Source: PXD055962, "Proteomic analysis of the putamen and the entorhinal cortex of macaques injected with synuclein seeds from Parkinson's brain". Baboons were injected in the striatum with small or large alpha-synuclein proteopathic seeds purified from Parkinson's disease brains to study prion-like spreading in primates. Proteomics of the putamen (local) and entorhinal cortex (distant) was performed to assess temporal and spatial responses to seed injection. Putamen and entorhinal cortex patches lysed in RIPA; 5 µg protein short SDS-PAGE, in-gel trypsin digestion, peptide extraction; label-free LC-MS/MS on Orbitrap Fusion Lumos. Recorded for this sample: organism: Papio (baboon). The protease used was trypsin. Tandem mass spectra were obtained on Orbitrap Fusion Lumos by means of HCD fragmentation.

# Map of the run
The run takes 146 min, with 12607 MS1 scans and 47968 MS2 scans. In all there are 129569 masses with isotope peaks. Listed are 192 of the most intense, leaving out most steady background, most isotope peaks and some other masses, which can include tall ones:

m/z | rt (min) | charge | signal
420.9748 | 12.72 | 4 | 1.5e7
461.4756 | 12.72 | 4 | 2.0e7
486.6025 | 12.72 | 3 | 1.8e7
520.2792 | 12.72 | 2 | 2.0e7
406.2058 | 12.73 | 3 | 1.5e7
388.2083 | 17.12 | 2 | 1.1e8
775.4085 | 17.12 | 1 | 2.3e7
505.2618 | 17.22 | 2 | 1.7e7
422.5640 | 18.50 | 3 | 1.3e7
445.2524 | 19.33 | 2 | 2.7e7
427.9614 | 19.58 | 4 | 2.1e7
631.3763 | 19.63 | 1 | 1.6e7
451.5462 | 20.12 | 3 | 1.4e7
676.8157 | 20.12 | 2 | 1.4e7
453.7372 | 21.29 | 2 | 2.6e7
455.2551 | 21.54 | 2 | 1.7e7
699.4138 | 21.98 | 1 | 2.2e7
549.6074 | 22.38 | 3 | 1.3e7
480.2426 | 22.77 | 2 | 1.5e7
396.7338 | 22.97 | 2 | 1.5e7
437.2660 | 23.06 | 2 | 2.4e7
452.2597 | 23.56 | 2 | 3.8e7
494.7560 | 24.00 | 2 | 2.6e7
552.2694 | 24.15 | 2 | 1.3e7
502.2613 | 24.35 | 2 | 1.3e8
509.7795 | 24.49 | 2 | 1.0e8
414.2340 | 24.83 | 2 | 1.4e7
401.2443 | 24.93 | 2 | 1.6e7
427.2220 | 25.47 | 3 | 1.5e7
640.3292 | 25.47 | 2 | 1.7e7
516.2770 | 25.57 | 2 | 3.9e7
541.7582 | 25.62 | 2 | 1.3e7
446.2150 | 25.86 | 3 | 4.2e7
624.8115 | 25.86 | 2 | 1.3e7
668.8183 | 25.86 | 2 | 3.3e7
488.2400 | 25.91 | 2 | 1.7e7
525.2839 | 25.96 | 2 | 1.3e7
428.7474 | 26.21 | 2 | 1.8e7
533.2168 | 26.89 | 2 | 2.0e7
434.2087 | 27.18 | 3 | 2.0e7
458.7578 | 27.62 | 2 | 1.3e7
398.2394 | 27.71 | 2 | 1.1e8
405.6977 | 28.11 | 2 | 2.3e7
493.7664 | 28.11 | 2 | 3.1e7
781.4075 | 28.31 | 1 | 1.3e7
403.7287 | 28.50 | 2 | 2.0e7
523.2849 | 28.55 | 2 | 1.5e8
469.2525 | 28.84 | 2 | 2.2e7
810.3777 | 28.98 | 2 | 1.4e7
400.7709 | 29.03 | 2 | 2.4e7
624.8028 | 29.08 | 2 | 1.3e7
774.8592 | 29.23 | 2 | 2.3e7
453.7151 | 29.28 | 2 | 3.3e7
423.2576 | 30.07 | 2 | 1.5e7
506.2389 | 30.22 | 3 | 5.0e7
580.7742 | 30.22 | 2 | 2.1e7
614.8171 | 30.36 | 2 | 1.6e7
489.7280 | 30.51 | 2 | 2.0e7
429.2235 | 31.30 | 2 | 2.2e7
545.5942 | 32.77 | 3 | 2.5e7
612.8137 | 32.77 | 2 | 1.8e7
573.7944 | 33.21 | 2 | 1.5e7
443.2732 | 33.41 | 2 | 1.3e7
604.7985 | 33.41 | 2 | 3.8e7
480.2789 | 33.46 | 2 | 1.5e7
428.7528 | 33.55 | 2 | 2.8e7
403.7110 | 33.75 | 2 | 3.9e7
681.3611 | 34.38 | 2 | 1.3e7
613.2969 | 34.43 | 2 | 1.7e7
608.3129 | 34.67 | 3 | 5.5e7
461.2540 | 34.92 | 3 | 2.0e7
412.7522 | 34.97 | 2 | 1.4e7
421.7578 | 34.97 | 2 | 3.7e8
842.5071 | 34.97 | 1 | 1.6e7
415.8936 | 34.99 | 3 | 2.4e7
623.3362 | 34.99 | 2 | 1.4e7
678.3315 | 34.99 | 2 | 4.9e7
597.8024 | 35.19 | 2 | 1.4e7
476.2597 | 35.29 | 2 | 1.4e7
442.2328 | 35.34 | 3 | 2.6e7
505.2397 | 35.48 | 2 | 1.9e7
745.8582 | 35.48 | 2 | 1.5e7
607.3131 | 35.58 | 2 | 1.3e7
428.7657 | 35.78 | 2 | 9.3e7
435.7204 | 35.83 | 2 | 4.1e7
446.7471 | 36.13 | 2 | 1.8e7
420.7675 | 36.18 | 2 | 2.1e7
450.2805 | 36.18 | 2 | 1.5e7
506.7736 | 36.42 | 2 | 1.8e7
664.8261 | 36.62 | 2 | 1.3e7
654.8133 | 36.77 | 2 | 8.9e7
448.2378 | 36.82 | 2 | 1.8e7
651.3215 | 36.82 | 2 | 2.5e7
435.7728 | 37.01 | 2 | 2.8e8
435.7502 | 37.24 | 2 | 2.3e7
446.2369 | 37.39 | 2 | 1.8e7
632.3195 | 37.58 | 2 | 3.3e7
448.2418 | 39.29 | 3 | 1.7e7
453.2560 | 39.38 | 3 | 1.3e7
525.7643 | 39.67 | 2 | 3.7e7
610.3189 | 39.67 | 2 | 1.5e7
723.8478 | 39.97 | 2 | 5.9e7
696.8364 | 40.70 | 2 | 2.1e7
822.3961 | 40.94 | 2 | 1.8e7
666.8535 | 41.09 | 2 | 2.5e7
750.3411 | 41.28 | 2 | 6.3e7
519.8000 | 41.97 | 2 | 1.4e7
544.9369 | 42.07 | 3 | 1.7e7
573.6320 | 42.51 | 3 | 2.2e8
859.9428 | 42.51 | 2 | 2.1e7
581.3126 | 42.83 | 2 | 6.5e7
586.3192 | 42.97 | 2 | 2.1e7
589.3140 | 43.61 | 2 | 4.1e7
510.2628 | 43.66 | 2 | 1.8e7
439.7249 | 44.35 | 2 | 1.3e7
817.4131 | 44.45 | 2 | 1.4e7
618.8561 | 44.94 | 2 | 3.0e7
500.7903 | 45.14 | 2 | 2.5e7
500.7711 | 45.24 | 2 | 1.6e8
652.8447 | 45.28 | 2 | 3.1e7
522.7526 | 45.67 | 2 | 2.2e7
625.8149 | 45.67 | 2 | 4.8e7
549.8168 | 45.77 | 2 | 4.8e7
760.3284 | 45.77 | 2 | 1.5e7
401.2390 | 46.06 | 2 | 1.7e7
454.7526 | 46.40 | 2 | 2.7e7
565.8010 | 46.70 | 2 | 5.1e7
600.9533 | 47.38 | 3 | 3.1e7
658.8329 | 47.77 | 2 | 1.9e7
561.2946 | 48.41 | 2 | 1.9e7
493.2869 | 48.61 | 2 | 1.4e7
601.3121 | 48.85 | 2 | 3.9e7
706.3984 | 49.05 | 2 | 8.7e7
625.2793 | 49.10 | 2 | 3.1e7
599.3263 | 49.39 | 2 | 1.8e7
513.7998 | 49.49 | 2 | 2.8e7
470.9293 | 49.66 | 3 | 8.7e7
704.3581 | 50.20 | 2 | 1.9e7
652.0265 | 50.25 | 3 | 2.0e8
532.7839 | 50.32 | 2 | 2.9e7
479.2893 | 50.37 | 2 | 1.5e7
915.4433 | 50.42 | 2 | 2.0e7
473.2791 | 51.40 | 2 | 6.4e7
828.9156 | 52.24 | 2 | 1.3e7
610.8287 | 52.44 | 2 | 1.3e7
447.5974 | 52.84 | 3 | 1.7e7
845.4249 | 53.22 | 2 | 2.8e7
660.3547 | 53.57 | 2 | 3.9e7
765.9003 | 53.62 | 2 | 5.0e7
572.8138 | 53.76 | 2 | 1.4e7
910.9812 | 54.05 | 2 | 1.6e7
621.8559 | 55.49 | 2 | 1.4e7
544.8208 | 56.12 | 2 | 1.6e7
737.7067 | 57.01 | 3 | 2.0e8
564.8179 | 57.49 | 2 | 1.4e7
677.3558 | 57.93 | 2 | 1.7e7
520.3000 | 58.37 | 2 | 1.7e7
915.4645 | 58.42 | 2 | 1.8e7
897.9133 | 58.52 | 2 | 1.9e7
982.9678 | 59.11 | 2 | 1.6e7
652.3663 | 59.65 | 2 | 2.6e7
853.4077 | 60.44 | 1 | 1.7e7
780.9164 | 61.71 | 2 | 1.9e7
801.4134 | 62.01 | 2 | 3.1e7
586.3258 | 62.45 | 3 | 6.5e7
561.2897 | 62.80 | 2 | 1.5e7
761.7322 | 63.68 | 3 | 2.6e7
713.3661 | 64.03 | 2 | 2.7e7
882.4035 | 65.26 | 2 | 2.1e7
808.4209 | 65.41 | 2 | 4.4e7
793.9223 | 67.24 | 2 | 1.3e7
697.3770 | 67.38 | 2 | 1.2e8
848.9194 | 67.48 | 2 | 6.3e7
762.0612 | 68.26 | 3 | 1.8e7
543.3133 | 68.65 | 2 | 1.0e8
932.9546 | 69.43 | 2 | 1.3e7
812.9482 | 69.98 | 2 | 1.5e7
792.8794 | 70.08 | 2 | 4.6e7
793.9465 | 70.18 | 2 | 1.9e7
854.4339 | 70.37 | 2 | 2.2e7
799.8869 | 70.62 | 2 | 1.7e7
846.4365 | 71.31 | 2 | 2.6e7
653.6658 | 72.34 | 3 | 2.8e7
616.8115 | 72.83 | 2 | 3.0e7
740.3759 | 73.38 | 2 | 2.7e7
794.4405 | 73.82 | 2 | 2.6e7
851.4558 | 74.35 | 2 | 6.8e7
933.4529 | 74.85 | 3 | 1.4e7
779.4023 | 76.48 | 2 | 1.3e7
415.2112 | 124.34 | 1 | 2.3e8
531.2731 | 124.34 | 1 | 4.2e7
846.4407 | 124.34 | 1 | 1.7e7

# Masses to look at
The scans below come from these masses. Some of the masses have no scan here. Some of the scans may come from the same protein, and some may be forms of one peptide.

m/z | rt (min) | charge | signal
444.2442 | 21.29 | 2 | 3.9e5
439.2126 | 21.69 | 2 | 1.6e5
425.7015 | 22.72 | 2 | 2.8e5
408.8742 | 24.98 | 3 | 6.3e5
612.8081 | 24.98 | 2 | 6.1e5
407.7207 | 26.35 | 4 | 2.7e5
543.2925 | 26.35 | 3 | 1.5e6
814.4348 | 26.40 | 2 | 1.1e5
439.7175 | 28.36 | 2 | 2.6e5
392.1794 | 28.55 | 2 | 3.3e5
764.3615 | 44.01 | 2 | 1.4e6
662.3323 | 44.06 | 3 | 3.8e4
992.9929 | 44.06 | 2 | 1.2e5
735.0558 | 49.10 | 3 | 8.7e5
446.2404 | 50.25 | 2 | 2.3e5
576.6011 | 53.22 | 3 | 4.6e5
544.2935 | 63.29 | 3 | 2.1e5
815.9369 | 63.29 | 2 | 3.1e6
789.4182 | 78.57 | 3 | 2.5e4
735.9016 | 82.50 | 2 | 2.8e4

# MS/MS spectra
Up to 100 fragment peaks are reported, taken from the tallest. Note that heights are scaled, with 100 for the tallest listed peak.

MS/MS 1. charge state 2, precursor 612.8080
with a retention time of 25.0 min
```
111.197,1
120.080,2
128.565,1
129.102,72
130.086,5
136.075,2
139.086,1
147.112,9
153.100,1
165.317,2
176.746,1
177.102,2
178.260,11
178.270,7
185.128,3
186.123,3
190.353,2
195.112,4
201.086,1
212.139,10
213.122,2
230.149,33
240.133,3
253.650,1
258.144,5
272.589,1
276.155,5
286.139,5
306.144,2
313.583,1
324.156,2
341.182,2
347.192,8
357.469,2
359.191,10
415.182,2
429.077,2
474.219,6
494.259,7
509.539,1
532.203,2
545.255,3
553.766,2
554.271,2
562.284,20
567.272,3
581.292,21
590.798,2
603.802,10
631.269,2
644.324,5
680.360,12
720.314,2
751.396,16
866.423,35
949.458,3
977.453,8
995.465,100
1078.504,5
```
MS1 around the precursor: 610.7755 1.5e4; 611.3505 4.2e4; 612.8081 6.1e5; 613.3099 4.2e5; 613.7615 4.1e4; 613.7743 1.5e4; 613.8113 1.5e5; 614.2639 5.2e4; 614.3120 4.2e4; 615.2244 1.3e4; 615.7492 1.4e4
Leading candidate: TKEDAVSFAEK (confidence 0.99)
Fragment annotation: y1 (147.11); y2 (276.16); y3 (347.19); y4 (494.26); y5 (581.29); y6 (680.36); y7 (751.40); y8 (866.42); y9 (995.47); y10^2+ (562.28); b2 (230.15); b3 (359.19); b4 (474.22); b5 (545.26); b6 (644.32); b9 (949.46); b10 (1078.50); y1-H2O (129.10); y1-NH3 (130.09); y2-H2O (258.14); y9-H2O (977.45); y10-NH3^2+ (553.77); b2-H2O (212.14); b2-NH3 (213.12); b3-H2O (341.18); prec-H2O^2+ (603.80); int. AE (201.09); int. DAV (286.14); int. SFA (306.14); int. EDAV (415.18); Imm-F (120.08); y10-NH3^2+ isotope (554.27)

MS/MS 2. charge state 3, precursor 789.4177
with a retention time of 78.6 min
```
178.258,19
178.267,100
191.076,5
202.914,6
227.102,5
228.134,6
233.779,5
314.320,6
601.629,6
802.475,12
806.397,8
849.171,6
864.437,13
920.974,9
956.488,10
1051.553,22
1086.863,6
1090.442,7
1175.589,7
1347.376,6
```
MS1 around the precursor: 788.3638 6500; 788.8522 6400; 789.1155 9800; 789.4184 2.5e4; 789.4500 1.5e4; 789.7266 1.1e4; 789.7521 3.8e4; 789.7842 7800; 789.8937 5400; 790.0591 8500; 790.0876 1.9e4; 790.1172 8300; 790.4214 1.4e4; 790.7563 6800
Leading candidate: LNQVAISQALSNALHSLDGATSR (confidence 0.60)
Fragment annotation: y8 (806.40); y17^2+ (864.44); y18^2+ (920.97); y19^2+ (956.49); b2 (228.13)

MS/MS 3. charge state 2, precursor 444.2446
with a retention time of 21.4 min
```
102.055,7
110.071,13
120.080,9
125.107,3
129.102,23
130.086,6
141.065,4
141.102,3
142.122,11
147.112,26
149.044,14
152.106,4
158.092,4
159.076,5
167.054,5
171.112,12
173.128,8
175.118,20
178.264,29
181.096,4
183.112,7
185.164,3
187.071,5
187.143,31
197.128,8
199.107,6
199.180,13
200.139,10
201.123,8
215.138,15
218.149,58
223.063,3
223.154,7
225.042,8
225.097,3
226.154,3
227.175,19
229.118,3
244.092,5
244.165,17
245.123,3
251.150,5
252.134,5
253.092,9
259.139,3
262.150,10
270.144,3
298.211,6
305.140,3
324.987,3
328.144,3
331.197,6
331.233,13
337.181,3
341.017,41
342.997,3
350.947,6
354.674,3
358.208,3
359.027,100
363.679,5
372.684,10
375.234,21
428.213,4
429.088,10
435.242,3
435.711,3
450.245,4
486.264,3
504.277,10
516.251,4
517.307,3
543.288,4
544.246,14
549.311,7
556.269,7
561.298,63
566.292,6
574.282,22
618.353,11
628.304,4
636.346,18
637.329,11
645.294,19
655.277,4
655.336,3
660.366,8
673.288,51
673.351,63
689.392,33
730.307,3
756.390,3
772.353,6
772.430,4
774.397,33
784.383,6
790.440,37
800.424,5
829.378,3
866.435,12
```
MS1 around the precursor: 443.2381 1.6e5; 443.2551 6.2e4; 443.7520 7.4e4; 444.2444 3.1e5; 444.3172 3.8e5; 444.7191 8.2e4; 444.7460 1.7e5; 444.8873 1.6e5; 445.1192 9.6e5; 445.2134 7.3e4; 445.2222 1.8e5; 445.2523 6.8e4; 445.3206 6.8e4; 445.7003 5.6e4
Leading candidate: LTVENSPK (confidence 0.99)
Fragment annotation: y1 (147.11); y2 (244.17); y3 (331.20); y5 (574.28); y6 (673.35); y6^2+ (337.18); y7 (774.40); b2 (215.14); y1-H2O (129.10); y1-NH3 (130.09); y2-H2O (226.15); y4-NH3 (428.21); y5-H2O (556.27); y6-H2O (655.34); y7-H2O (756.39); b2-H2O (197.13); a2 (187.14); prec-H2O^2+ (435.24); Imm-E (102.06)
Probably mixed in: GGSRGEEVGELSR (3+), giving y1 (175.12); y2 (262.15); y3 (375.23); y4 (504.28); b6 (544.25); y5 (561.30); y6 (660.37); b7 (673.29); b8 (772.35); b9 (829.38)

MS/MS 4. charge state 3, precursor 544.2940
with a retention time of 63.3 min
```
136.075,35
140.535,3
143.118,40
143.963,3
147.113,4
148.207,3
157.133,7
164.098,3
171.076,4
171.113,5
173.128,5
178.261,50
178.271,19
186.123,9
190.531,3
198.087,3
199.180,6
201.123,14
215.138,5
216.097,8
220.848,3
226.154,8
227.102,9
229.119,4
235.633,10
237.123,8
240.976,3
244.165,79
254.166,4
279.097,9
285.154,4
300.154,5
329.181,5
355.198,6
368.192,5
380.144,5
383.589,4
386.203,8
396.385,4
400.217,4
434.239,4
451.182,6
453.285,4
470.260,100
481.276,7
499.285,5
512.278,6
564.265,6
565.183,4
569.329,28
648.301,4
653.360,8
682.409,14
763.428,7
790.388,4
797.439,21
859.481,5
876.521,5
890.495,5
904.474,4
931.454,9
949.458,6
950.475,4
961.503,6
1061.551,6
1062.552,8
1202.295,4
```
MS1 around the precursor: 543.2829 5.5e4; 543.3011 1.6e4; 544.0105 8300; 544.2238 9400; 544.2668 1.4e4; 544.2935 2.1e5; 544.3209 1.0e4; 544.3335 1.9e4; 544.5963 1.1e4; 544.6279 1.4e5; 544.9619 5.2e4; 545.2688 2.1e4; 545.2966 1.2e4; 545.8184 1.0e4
Leading candidate: GINTLATYDLVPEPK (confidence 0.99)
Fragment annotation: y1 (147.11); y2 (244.17); y4 (470.26); y4^2+ (235.63); y5 (569.33); y6 (682.41); y7 (797.44); y9 (1061.55); b2 (171.11); b3 (285.15); b4 (386.20); b5 (499.29); b9 (949.46); b10 (1062.55); y2-H2O (226.15); y3-H2O (355.20); b4-H2O (368.19); b5-H2O (481.28); b7-H2O (653.36); b9-H2O (931.45); a2 (143.12); int. NT-H2O (198.09); int. DL-CO (201.12); int. TL (215.14); int. NT (216.10); int. PE (227.10); int. DL (229.12); int. YD (279.10); int. INT (329.18); int. TYD (380.14); int. NTLA (400.22); int. ATYD (451.18); Imm-Y (136.08)

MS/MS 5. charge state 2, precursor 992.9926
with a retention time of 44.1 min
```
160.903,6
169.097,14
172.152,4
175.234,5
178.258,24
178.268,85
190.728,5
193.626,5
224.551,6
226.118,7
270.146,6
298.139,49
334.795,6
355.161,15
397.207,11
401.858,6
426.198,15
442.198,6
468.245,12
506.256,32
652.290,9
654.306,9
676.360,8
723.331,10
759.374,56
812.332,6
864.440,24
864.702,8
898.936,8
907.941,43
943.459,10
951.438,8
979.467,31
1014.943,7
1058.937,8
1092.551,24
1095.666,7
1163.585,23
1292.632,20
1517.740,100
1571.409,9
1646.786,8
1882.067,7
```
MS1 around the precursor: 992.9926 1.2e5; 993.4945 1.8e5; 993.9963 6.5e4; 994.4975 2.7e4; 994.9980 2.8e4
Leading candidate: VAPAEPQEALDSTAVGGSASK (confidence 0.99)
Fragment annotation: y6 (506.26); y8 (676.36); y10 (864.44); y11 (979.47); y12 (1092.55); y13 (1163.59); y14 (1292.63); y16 (1517.74); y16^2+ (759.37); y17 (1646.79); y19^2+ (907.94); y20^2+ (943.46); b5 (468.25); y19-H2O^2+ (898.94); int. AP (169.10); int. PQ (226.12); int. PAE (298.14); int. EPQ (355.16); int. AEPQ (426.20); int. PAEPQE (652.29); int. PQEALD (654.31)

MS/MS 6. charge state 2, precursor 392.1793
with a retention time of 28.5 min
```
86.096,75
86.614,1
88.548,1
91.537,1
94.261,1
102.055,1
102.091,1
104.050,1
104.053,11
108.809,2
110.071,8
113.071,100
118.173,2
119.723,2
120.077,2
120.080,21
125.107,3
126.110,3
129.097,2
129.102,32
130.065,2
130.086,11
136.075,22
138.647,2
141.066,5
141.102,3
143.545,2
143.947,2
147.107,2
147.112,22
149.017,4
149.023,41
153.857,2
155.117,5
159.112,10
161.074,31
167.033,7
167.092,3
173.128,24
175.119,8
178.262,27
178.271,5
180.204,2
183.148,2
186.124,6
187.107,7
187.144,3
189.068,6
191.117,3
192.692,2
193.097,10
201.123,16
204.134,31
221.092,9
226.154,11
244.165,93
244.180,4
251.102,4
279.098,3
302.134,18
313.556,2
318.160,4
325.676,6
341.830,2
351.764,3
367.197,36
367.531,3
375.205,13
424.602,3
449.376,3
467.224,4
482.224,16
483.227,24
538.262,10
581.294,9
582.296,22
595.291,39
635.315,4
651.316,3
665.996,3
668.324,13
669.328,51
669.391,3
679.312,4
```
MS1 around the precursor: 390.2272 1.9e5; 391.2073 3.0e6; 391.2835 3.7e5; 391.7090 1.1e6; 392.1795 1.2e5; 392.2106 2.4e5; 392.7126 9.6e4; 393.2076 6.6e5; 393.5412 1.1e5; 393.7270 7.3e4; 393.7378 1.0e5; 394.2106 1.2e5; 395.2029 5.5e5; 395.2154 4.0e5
Leading candidate: GMGYMPK (confidence 0.80)
Fragment annotation: y1 (147.11); y2 (244.17); y3 (375.21); y4 (538.26); y5 (595.29); b2 (189.07); y1-H2O (129.10); y1-NH3 (130.09); y2-H2O (226.15); a2 (161.07); Imm-M (104.05); Imm-Y (136.08)

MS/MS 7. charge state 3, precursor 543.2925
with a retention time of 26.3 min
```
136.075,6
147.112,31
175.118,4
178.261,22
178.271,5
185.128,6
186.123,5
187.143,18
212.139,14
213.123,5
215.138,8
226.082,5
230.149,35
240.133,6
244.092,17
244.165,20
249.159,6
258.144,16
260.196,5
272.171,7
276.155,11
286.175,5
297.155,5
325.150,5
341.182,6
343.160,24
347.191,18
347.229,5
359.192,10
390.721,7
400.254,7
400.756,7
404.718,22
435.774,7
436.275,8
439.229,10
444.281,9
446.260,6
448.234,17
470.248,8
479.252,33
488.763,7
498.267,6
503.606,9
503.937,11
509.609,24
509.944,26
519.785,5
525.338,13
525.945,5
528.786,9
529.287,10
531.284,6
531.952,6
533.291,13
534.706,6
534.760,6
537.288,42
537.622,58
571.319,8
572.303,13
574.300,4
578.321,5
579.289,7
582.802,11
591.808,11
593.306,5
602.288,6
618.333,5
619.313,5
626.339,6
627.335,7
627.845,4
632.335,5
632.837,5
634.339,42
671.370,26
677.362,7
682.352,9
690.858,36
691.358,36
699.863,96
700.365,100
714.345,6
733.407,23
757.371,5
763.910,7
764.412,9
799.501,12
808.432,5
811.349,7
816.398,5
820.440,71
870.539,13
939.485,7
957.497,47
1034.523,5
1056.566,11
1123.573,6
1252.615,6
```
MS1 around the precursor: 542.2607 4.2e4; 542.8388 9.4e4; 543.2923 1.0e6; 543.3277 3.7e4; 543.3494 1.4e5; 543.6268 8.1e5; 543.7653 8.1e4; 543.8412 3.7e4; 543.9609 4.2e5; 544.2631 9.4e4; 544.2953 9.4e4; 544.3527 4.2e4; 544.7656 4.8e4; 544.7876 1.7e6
Leading candidate: TKENVVHSVTSVAEK (confidence 0.99)
Fragment annotation: y1 (147.11); y2 (276.16); y3 (347.19); y4 (446.26); y5 (533.29); y6 (634.34); y7 (733.41); y8 (820.44); y9 (957.50); y9^2+ (479.25); y10 (1056.57); y10^2+ (528.79); y11^2+ (578.32); y13^2+ (699.86); y14^2+ (763.91); y14^3+ (509.61); b2 (230.15); b3 (359.19); b5 (572.30); b6 (671.37); b7 (808.43); b7^2+ (404.72); b8^2+ (448.23); b11^2+ (591.81); y2-H2O (258.14); y9-H2O (939.49); y9-H2O^2+ (470.25); y10-H2O^2+ (519.79); y12-H2O^2+ (626.34); y13-H2O^2+ (690.86); b2-H2O (212.14); b2-NH3 (213.12); b3-H2O (341.18); b8-H2O^2+ (439.23); b9-H2O^2+ (488.76); b11-H2O^2+ (582.80); b12-H2O^2+ (632.34); prec-H2O^3+ (537.29); prec-NH3^3+ (537.62); int. EN-H2O (226.08); int. EN (244.09); int. ENV-H2O (325.15); int. ENV (343.16); y14^3+ isotope (509.94); y10^2+ isotope (529.29); b12-H2O^2+ isotope (632.84); y13-H2O^2+ isotope (691.36); y13^2+ isotope (700.37); y14^2+ isotope (764.41)

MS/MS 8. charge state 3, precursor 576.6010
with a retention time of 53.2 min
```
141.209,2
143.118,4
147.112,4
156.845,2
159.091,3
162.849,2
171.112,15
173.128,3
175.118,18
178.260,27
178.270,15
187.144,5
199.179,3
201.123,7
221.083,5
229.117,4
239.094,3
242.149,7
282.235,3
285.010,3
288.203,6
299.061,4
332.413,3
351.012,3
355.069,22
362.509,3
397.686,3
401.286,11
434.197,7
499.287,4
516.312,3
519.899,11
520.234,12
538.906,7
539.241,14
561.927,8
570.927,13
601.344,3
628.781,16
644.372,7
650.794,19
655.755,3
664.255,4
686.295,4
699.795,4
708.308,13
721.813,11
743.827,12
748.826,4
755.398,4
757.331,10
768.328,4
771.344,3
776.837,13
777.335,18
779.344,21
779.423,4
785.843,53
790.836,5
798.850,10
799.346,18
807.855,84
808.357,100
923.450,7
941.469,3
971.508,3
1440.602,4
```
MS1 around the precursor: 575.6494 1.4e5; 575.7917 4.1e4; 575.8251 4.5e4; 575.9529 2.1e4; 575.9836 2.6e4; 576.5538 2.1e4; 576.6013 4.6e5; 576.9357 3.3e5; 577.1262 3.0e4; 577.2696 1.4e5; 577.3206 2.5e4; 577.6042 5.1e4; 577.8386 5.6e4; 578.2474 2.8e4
Leading candidate: IGAADYQPTEQDILR plus a calcium ion in place of two protons (+37.947 Da), site not determined (confidence 0.90)
Fragment annotation: y1 (175.12); y2 (288.20); y3 (401.29); y4 (516.31); y5 (644.37); y10^2+ (650.79); y11^2+ (708.31); y12^2+ (743.83); y13^2+ (779.34); y13^3+ (519.90); y14^2+ (807.86); y14^3+ (538.91); b2 (171.11); b3 (242.15); b13 (1440.60); y4-NH3 (499.29); y11-NH3^2+ (699.80); y14-H2O^2+ (798.85); y14-NH3^2+ (799.35); a2 (143.12); prec-NH3^3+ (570.93); y13^3+ isotope (520.23); y14^2+ isotope (808.36)

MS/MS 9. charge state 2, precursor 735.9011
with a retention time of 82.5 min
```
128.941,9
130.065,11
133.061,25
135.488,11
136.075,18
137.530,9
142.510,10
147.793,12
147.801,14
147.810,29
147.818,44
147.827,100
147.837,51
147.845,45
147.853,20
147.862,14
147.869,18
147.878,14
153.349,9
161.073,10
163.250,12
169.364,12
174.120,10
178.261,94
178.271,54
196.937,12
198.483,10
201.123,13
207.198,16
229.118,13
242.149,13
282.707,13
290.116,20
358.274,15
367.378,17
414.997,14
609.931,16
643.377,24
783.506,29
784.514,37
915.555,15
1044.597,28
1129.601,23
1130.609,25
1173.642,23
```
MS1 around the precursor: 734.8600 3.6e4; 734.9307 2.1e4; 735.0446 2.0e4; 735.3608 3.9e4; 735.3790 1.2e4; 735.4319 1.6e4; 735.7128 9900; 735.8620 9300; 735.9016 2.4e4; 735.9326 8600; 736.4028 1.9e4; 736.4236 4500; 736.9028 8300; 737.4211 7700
Leading candidate: unidentified

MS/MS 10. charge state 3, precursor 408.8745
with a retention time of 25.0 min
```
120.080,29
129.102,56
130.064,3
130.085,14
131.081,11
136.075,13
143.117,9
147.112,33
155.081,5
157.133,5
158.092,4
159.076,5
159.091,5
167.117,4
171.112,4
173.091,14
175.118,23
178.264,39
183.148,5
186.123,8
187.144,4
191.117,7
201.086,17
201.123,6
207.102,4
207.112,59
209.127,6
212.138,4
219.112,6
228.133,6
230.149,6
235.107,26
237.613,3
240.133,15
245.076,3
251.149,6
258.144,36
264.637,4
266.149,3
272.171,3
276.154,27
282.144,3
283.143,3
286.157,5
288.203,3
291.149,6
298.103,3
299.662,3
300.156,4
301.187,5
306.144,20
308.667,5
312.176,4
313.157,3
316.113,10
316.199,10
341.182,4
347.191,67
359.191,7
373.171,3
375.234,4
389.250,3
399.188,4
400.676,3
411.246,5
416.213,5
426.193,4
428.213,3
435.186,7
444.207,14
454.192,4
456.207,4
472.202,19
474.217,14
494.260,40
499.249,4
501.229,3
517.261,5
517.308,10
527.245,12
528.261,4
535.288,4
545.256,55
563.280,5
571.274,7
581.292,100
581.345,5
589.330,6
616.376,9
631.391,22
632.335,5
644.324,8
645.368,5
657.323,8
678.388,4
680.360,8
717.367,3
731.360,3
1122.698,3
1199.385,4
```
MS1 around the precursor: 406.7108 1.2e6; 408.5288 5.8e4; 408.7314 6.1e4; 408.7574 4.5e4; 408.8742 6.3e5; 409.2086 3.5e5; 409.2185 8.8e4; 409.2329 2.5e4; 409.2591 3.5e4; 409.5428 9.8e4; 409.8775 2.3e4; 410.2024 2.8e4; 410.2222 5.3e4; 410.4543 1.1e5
The same neutral mass as scan 1, in a different charge state and at about the same time. Shared peaks include scan 1's b5, b6, y1, y2, y3, y4, y5 and y6.
Leading candidate: TKEDAVSFAEK (confidence 0.99)
Fragment annotation: y1 (147.11); y2 (276.15); y3 (347.19); y4 (494.26); y5 (581.29); y5^2+ (291.15); y6 (680.36); b2 (230.15); b3 (359.19); b4 (474.22); b4^2+ (237.61); b5 (545.26); b6 (644.32); b7 (731.36); y1-H2O (129.10); y1-NH3 (130.09); y2-H2O (258.14); y5-H2O (563.28); y5-H2O^2+ (282.14); b2-H2O (212.14); b3-H2O (341.18); b4-H2O (456.21); b5-H2O (527.25); a5 (517.26); int. AV-CO (143.12); int. AV (171.11); int. AE-CO (173.09); int. FA-CO (191.12); int. AE (201.09); int. SF-CO (207.11); int. FA (219.11); int. SF (235.11); int. ED (245.08); int. EDA-H2O (298.10); int. SFA (306.14); int. EDA (316.11); int. KED (373.17); int. SFAE (435.19); int. KEDA (444.21); Imm-F (120.08)

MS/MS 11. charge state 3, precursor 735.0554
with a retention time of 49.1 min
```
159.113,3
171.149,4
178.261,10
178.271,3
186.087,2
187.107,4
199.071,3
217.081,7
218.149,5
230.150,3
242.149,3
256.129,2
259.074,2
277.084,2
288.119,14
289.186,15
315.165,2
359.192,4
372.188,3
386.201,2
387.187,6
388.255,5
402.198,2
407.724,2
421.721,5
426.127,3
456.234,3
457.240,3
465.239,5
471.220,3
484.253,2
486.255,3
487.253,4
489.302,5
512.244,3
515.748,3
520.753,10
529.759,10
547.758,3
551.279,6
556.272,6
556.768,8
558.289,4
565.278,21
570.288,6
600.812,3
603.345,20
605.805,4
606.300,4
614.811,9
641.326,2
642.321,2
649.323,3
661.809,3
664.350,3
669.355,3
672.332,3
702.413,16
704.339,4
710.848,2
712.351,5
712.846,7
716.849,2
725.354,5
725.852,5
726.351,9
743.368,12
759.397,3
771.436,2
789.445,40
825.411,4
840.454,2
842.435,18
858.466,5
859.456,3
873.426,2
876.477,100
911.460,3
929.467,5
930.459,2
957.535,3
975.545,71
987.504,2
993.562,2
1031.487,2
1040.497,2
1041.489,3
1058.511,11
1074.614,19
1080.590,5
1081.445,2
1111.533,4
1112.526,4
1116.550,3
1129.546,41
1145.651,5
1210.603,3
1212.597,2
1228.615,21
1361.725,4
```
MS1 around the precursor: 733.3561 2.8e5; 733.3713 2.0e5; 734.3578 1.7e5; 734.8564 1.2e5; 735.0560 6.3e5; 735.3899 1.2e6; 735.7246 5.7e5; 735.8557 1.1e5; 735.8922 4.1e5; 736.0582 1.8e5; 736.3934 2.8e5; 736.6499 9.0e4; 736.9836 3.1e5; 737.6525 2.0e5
Leading candidate: TKEQANAVSEAVVSSVNTVAAK (confidence 0.99)
Fragment annotation: y2 (218.15); y3 (289.19); y4 (388.26); y5 (489.30); y6 (603.35); y7 (702.41); y8 (789.45); y9 (876.48); y10 (975.55); y11 (1074.61); y12 (1145.65); y14 (1361.73); y20^2+ (987.50); b2 (230.15); b3 (359.19); b4 (487.25); b5 (558.29); b6 (672.33); b7 (743.37); b7^2+ (372.19); b8 (842.44); b8^2+ (421.72); b9 (929.47); b9^2+ (465.24); b10 (1058.51); b10^2+ (529.76); b11 (1129.55); b11^2+ (565.28); b12 (1228.62); b12^2+ (614.81); b13^2+ (664.35); y8-H2O (771.44); y9-H2O (858.47); y9-NH3 (859.46); y10-H2O (957.54); b7-H2O (725.35); b8-NH3 (825.41); b9-H2O (911.46); b9-H2O^2+ (456.23); b10-H2O (1040.50); b10-NH3 (1041.49); b10-H2O^2+ (520.75); b11-H2O (1111.53); b11-NH3 (1112.53); b11-H2O^2+ (556.27); b11-NH3^2+ (556.77); b12-H2O (1210.60); b12-H2O^2+ (605.81); b12-NH3^2+ (606.30); int. VS-CO (159.11); int. AN (186.09); int. VS (187.11); int. SE-H2O (199.07); int. SE (217.08); int. VAA (242.15); int. SEA (288.12); int. VNT (315.17); int. KEQ (386.20); int. AVSE (387.19); int. SVNT (402.20); int. KEQA (457.24)

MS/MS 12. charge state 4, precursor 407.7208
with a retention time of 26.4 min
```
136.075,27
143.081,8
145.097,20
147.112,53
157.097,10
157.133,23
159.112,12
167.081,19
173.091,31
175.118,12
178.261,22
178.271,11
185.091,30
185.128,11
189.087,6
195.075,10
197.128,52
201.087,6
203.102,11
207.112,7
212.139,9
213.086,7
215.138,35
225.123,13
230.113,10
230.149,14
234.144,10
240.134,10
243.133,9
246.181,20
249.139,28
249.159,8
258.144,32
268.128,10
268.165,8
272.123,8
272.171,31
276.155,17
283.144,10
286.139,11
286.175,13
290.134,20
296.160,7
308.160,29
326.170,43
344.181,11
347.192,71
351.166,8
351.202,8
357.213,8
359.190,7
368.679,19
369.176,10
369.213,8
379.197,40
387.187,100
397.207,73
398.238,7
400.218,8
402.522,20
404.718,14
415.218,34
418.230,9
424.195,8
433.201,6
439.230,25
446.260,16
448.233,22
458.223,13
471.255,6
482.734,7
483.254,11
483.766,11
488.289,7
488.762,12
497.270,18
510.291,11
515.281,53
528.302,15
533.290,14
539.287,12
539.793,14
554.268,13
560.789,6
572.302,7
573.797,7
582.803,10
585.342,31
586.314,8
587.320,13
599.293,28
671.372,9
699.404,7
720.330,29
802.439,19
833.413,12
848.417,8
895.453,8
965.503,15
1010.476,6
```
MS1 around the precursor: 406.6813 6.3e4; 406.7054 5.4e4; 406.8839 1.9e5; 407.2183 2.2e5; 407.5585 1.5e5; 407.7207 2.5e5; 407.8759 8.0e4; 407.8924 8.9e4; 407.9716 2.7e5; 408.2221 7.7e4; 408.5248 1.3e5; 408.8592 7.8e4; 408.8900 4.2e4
Same neutral mass as scan 7, in a different charge state and at about the same time. Shared peaks include scan 7's b6, b7^2+, b8^2+, y1, y2, y3, y4 and y5.
Leading candidate: TKENVVHSVTSVAEK (confidence 0.99)
Fragment annotation: y1 (147.11); y2 (276.16); y3 (347.19); y4 (446.26); y5 (533.29); b2 (230.15); b3 (359.19); b5 (572.30); b6 (671.37); b7^2+ (404.72); b8 (895.45); b8^2+ (448.23); y2-H2O (258.14); y5-H2O (515.28); b2-H2O (212.14); b8-H2O^2+ (439.23); b9-H2O^2+ (488.76); b10-H2O^2+ (539.29); b11-H2O^2+ (582.80); int. SVAE (387.19); int. KENV (471.26); b10-H2O^2+ isotope (539.79)

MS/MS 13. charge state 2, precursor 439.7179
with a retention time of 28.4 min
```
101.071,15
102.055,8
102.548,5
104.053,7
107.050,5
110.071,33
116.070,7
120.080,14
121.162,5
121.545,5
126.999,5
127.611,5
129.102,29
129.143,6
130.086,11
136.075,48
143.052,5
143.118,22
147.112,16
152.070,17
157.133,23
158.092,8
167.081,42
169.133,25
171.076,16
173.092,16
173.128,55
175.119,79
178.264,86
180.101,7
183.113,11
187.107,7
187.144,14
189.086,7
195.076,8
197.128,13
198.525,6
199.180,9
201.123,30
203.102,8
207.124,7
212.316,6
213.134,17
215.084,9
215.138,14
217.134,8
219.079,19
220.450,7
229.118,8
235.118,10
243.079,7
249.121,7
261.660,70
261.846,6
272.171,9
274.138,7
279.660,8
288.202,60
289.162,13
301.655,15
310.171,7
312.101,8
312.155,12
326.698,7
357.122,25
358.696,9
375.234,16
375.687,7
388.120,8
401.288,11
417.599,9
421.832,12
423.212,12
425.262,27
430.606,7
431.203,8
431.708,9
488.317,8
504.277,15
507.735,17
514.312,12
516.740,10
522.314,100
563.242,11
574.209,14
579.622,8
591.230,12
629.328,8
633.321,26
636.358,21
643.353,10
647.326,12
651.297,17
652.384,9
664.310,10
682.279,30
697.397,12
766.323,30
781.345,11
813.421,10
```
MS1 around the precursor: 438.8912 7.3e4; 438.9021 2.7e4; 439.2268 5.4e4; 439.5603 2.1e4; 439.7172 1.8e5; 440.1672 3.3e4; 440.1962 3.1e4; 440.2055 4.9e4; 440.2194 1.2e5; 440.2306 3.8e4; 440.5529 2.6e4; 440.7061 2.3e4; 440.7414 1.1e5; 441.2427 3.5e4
Leading candidate: [-17.0265]-QMNPHIR (confidence 0.99)
Fragment annotation: y1 (175.12); y2 (288.20); y3 (425.26); y4 (522.31); y4^2+ (261.66); y5 (636.36); b2 (243.08); b3 (357.12); b5 (591.23); y1-NH3 (158.09); y5-NH3^2+ (310.17); y6-NH3^2+ (375.69); b5-NH3 (574.21); a2 (215.08); a5 (563.24); prec-NH3^2+ (431.20); Imm-Q (101.07); Imm-M (104.05); Imm-H (110.07)

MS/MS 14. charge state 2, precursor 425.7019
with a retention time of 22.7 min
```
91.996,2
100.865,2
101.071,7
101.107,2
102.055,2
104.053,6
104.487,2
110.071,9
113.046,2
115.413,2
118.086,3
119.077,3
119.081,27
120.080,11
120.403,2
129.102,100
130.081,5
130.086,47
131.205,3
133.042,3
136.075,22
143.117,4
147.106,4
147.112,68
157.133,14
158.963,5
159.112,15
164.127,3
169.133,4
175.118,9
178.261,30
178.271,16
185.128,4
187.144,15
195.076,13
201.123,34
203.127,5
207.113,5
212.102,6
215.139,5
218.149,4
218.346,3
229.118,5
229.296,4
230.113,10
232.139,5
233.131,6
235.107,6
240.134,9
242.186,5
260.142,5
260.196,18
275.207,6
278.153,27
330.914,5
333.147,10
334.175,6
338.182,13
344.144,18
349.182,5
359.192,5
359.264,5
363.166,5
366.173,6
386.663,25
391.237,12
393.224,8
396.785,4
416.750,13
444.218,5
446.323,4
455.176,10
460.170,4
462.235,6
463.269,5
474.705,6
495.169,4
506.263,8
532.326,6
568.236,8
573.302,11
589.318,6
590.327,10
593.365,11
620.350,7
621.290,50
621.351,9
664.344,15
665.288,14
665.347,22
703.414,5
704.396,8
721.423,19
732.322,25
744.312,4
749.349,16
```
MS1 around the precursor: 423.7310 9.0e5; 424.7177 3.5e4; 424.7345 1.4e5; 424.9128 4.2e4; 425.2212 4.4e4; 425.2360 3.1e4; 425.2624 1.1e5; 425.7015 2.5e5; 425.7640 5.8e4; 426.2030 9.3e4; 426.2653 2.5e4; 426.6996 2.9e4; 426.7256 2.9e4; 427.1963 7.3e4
Leading candidate: TQDDLMK (confidence 0.99)
Fragment annotation: y1 (147.11); y2 (278.15); y3 (391.24); y4 (506.26); y5 (621.29); y6 (749.35); b2 (230.11); b4 (460.17); y1-H2O (129.10); y1-NH3 (130.09); y2-H2O (260.14); y6-NH3 (732.32); y6-H2O^2+ (366.17); b2-H2O (212.10); int. DDL (344.14); Imm-Q (101.07); Imm-K (101.11); Imm-M (104.05)

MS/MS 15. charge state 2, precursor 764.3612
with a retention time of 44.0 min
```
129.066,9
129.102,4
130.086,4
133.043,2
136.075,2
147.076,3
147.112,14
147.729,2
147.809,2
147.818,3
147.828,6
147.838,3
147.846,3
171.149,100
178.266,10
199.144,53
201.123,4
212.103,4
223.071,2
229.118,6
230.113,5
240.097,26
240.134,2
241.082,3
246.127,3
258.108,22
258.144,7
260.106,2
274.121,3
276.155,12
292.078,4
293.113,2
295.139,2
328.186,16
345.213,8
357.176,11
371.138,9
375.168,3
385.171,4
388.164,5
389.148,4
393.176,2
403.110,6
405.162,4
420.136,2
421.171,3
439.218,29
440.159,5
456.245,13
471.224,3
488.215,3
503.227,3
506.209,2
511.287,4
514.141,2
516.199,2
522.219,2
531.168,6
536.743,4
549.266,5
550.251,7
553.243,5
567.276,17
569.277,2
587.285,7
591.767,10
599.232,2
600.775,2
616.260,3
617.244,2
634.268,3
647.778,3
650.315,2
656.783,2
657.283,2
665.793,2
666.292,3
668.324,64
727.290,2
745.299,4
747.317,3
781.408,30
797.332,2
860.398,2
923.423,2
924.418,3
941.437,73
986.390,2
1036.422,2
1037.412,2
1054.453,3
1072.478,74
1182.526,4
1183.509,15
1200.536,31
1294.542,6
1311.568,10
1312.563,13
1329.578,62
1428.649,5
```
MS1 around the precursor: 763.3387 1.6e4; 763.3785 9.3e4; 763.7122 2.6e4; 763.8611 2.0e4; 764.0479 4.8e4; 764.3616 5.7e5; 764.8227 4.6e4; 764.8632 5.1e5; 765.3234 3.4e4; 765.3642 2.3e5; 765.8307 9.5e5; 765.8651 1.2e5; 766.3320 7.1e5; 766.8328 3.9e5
Leading candidate: VVEQMC[+57.0215]ITQYEK (confidence 0.99)
Fragment annotation: y1 (147.11); y2 (276.16); y3 (439.22); y4 (567.28); y5 (668.32); y6 (781.41); y7 (941.44); y7^2+ (471.22); y8 (1072.48); y8^2+ (536.74); y9 (1200.54); y9^2+ (600.78); y10 (1329.58); y11 (1428.65); b2 (199.14); b3 (328.19); b4 (456.25); b5 (587.29); b6 (747.32); b7 (860.40); y1-H2O (129.10); y1-NH3 (130.09); y2-H2O (258.14); y4-H2O (549.27); y4-NH3 (550.25); y5-H2O (650.32); y7-H2O (923.42); y7-NH3 (924.42); y9-H2O (1182.53); y9-NH3 (1183.51); y9-H2O^2+ (591.77); y10-H2O (1311.57); y10-NH3 (1312.56); y10-NH3^2+ (656.78); b5-H2O (569.28); a2 (171.15); int. VE-CO (201.12); int. TQ-H2O (212.10); int. VE (229.12); int. TQ (230.11); int. EQ-H2O (240.10); int. C[+57.0215]I-CO (246.13); int. EQ (258.11); int. QM (260.11); int. C[+57.0215]I (274.12); int. MC[+57.0215] (292.08); int. YE (293.11); int. VEQ (357.18); int. EQM-H2O (371.14); int. C[+57.0215]IT (375.17); int. EQM (389.15); int. TQY (393.18); int. MC[+57.0215]I (405.16); int. QMC[+57.0215] (420.14); int. QYE (421.17); int. VEQM (488.22); int. C[+57.0215]ITQ (503.23); int. MC[+57.0215]IT (506.21); int. TQYE (522.22); Imm-C(cam) (133.04); Imm-Y (136.08); y10-NH3^2+ isotope (657.28)

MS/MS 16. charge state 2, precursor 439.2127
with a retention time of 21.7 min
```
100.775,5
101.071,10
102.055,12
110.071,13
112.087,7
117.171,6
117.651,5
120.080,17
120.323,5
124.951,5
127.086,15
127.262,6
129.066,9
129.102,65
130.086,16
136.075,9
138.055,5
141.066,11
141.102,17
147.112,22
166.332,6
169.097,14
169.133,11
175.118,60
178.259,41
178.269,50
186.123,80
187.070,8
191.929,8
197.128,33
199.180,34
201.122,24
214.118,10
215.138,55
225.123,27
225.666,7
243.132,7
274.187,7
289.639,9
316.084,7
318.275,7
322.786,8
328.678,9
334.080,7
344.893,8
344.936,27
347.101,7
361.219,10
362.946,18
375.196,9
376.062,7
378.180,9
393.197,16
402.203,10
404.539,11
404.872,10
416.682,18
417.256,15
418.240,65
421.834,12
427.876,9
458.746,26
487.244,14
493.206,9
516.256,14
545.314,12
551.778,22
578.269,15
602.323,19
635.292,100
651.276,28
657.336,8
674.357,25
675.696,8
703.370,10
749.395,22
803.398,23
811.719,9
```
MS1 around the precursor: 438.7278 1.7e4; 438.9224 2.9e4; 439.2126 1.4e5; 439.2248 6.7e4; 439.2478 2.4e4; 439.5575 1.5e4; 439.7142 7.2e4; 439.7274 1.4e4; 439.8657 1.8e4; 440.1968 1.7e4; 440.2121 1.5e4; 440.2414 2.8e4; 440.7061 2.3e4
Leading candidate: ELGC[+57.0215]GSVR (confidence 0.99)
Fragment annotation: y1 (175.12); y2 (274.19); y3 (361.22); y4 (418.24); y5 (578.27); y5^2+ (289.64); y6 (635.29); b2 (243.13); b2-H2O (225.12); a1 (102.06); a2 (215.14); Imm-R-NH3 (112.09)
Probably mixed in: NVADLEEQNKR (3+), giving b2 (214.12); y3 (417.26); y4 (545.31); y5 (674.36); y6 (803.40)

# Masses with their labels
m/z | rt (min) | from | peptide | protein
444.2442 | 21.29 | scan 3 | LTVENSPK | DENR
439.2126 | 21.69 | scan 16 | ELGC[+57.0215]GSVR | FN3KRP
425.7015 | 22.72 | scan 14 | TQDDLMK | EPB41L3
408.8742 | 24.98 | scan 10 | TKEDAVSFAEK | NDUFS4
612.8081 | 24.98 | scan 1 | TKEDAVSFAEK | NDUFS4
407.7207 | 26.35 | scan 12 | TKENVVHSVTSVAEK | Gamma-synuclein (A0A096P4D2)
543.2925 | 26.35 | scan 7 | TKENVVHSVTSVAEK | Gamma-synuclein (A0A096P4D2)
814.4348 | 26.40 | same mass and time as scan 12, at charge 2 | TKENVVHSVTSVAEK | Gamma-synuclein (A0A096P4D2)
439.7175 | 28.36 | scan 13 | [-17.0265]-QMNPHIR | UBA1
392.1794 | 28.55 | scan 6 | GMGYMPK (uncertain) | CORO1A, if the peptide is right
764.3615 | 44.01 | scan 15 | VVEQMC[+57.0215]ITQYEK | PRNP
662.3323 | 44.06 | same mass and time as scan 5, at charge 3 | VAPAEPQEALDSTAVGGSASK | TKFC
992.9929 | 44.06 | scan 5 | VAPAEPQEALDSTAVGGSASK | TKFC
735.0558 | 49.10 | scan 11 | TKEQANAVSEAVVSSVNTVAAK | Gamma-synuclein (A0A096P4D2)
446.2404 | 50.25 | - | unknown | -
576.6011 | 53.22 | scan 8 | IGAADYQPTEQDILR plus a calcium ion in place of two protons (+37.947 Da), site not determined | Guanine nucleotide-binding protein G(o) subunit alpha (A0A2I3MEU8)
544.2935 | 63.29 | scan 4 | GINTLATYDLVPEPK | COX5A
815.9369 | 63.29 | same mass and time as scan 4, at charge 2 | GINTLATYDLVPEPK | COX5A
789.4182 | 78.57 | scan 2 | LNQVAISQALSNALHSLDGATSR (uncertain) | ASTN1, if the peptide is right
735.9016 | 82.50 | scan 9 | unknown | -

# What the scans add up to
- Scans 7, 11 and 12: 2 peptides of Gamma-synuclein (A0A096P4D2, Papio anubis). These scans cover residues 44-80 of its 127 residues.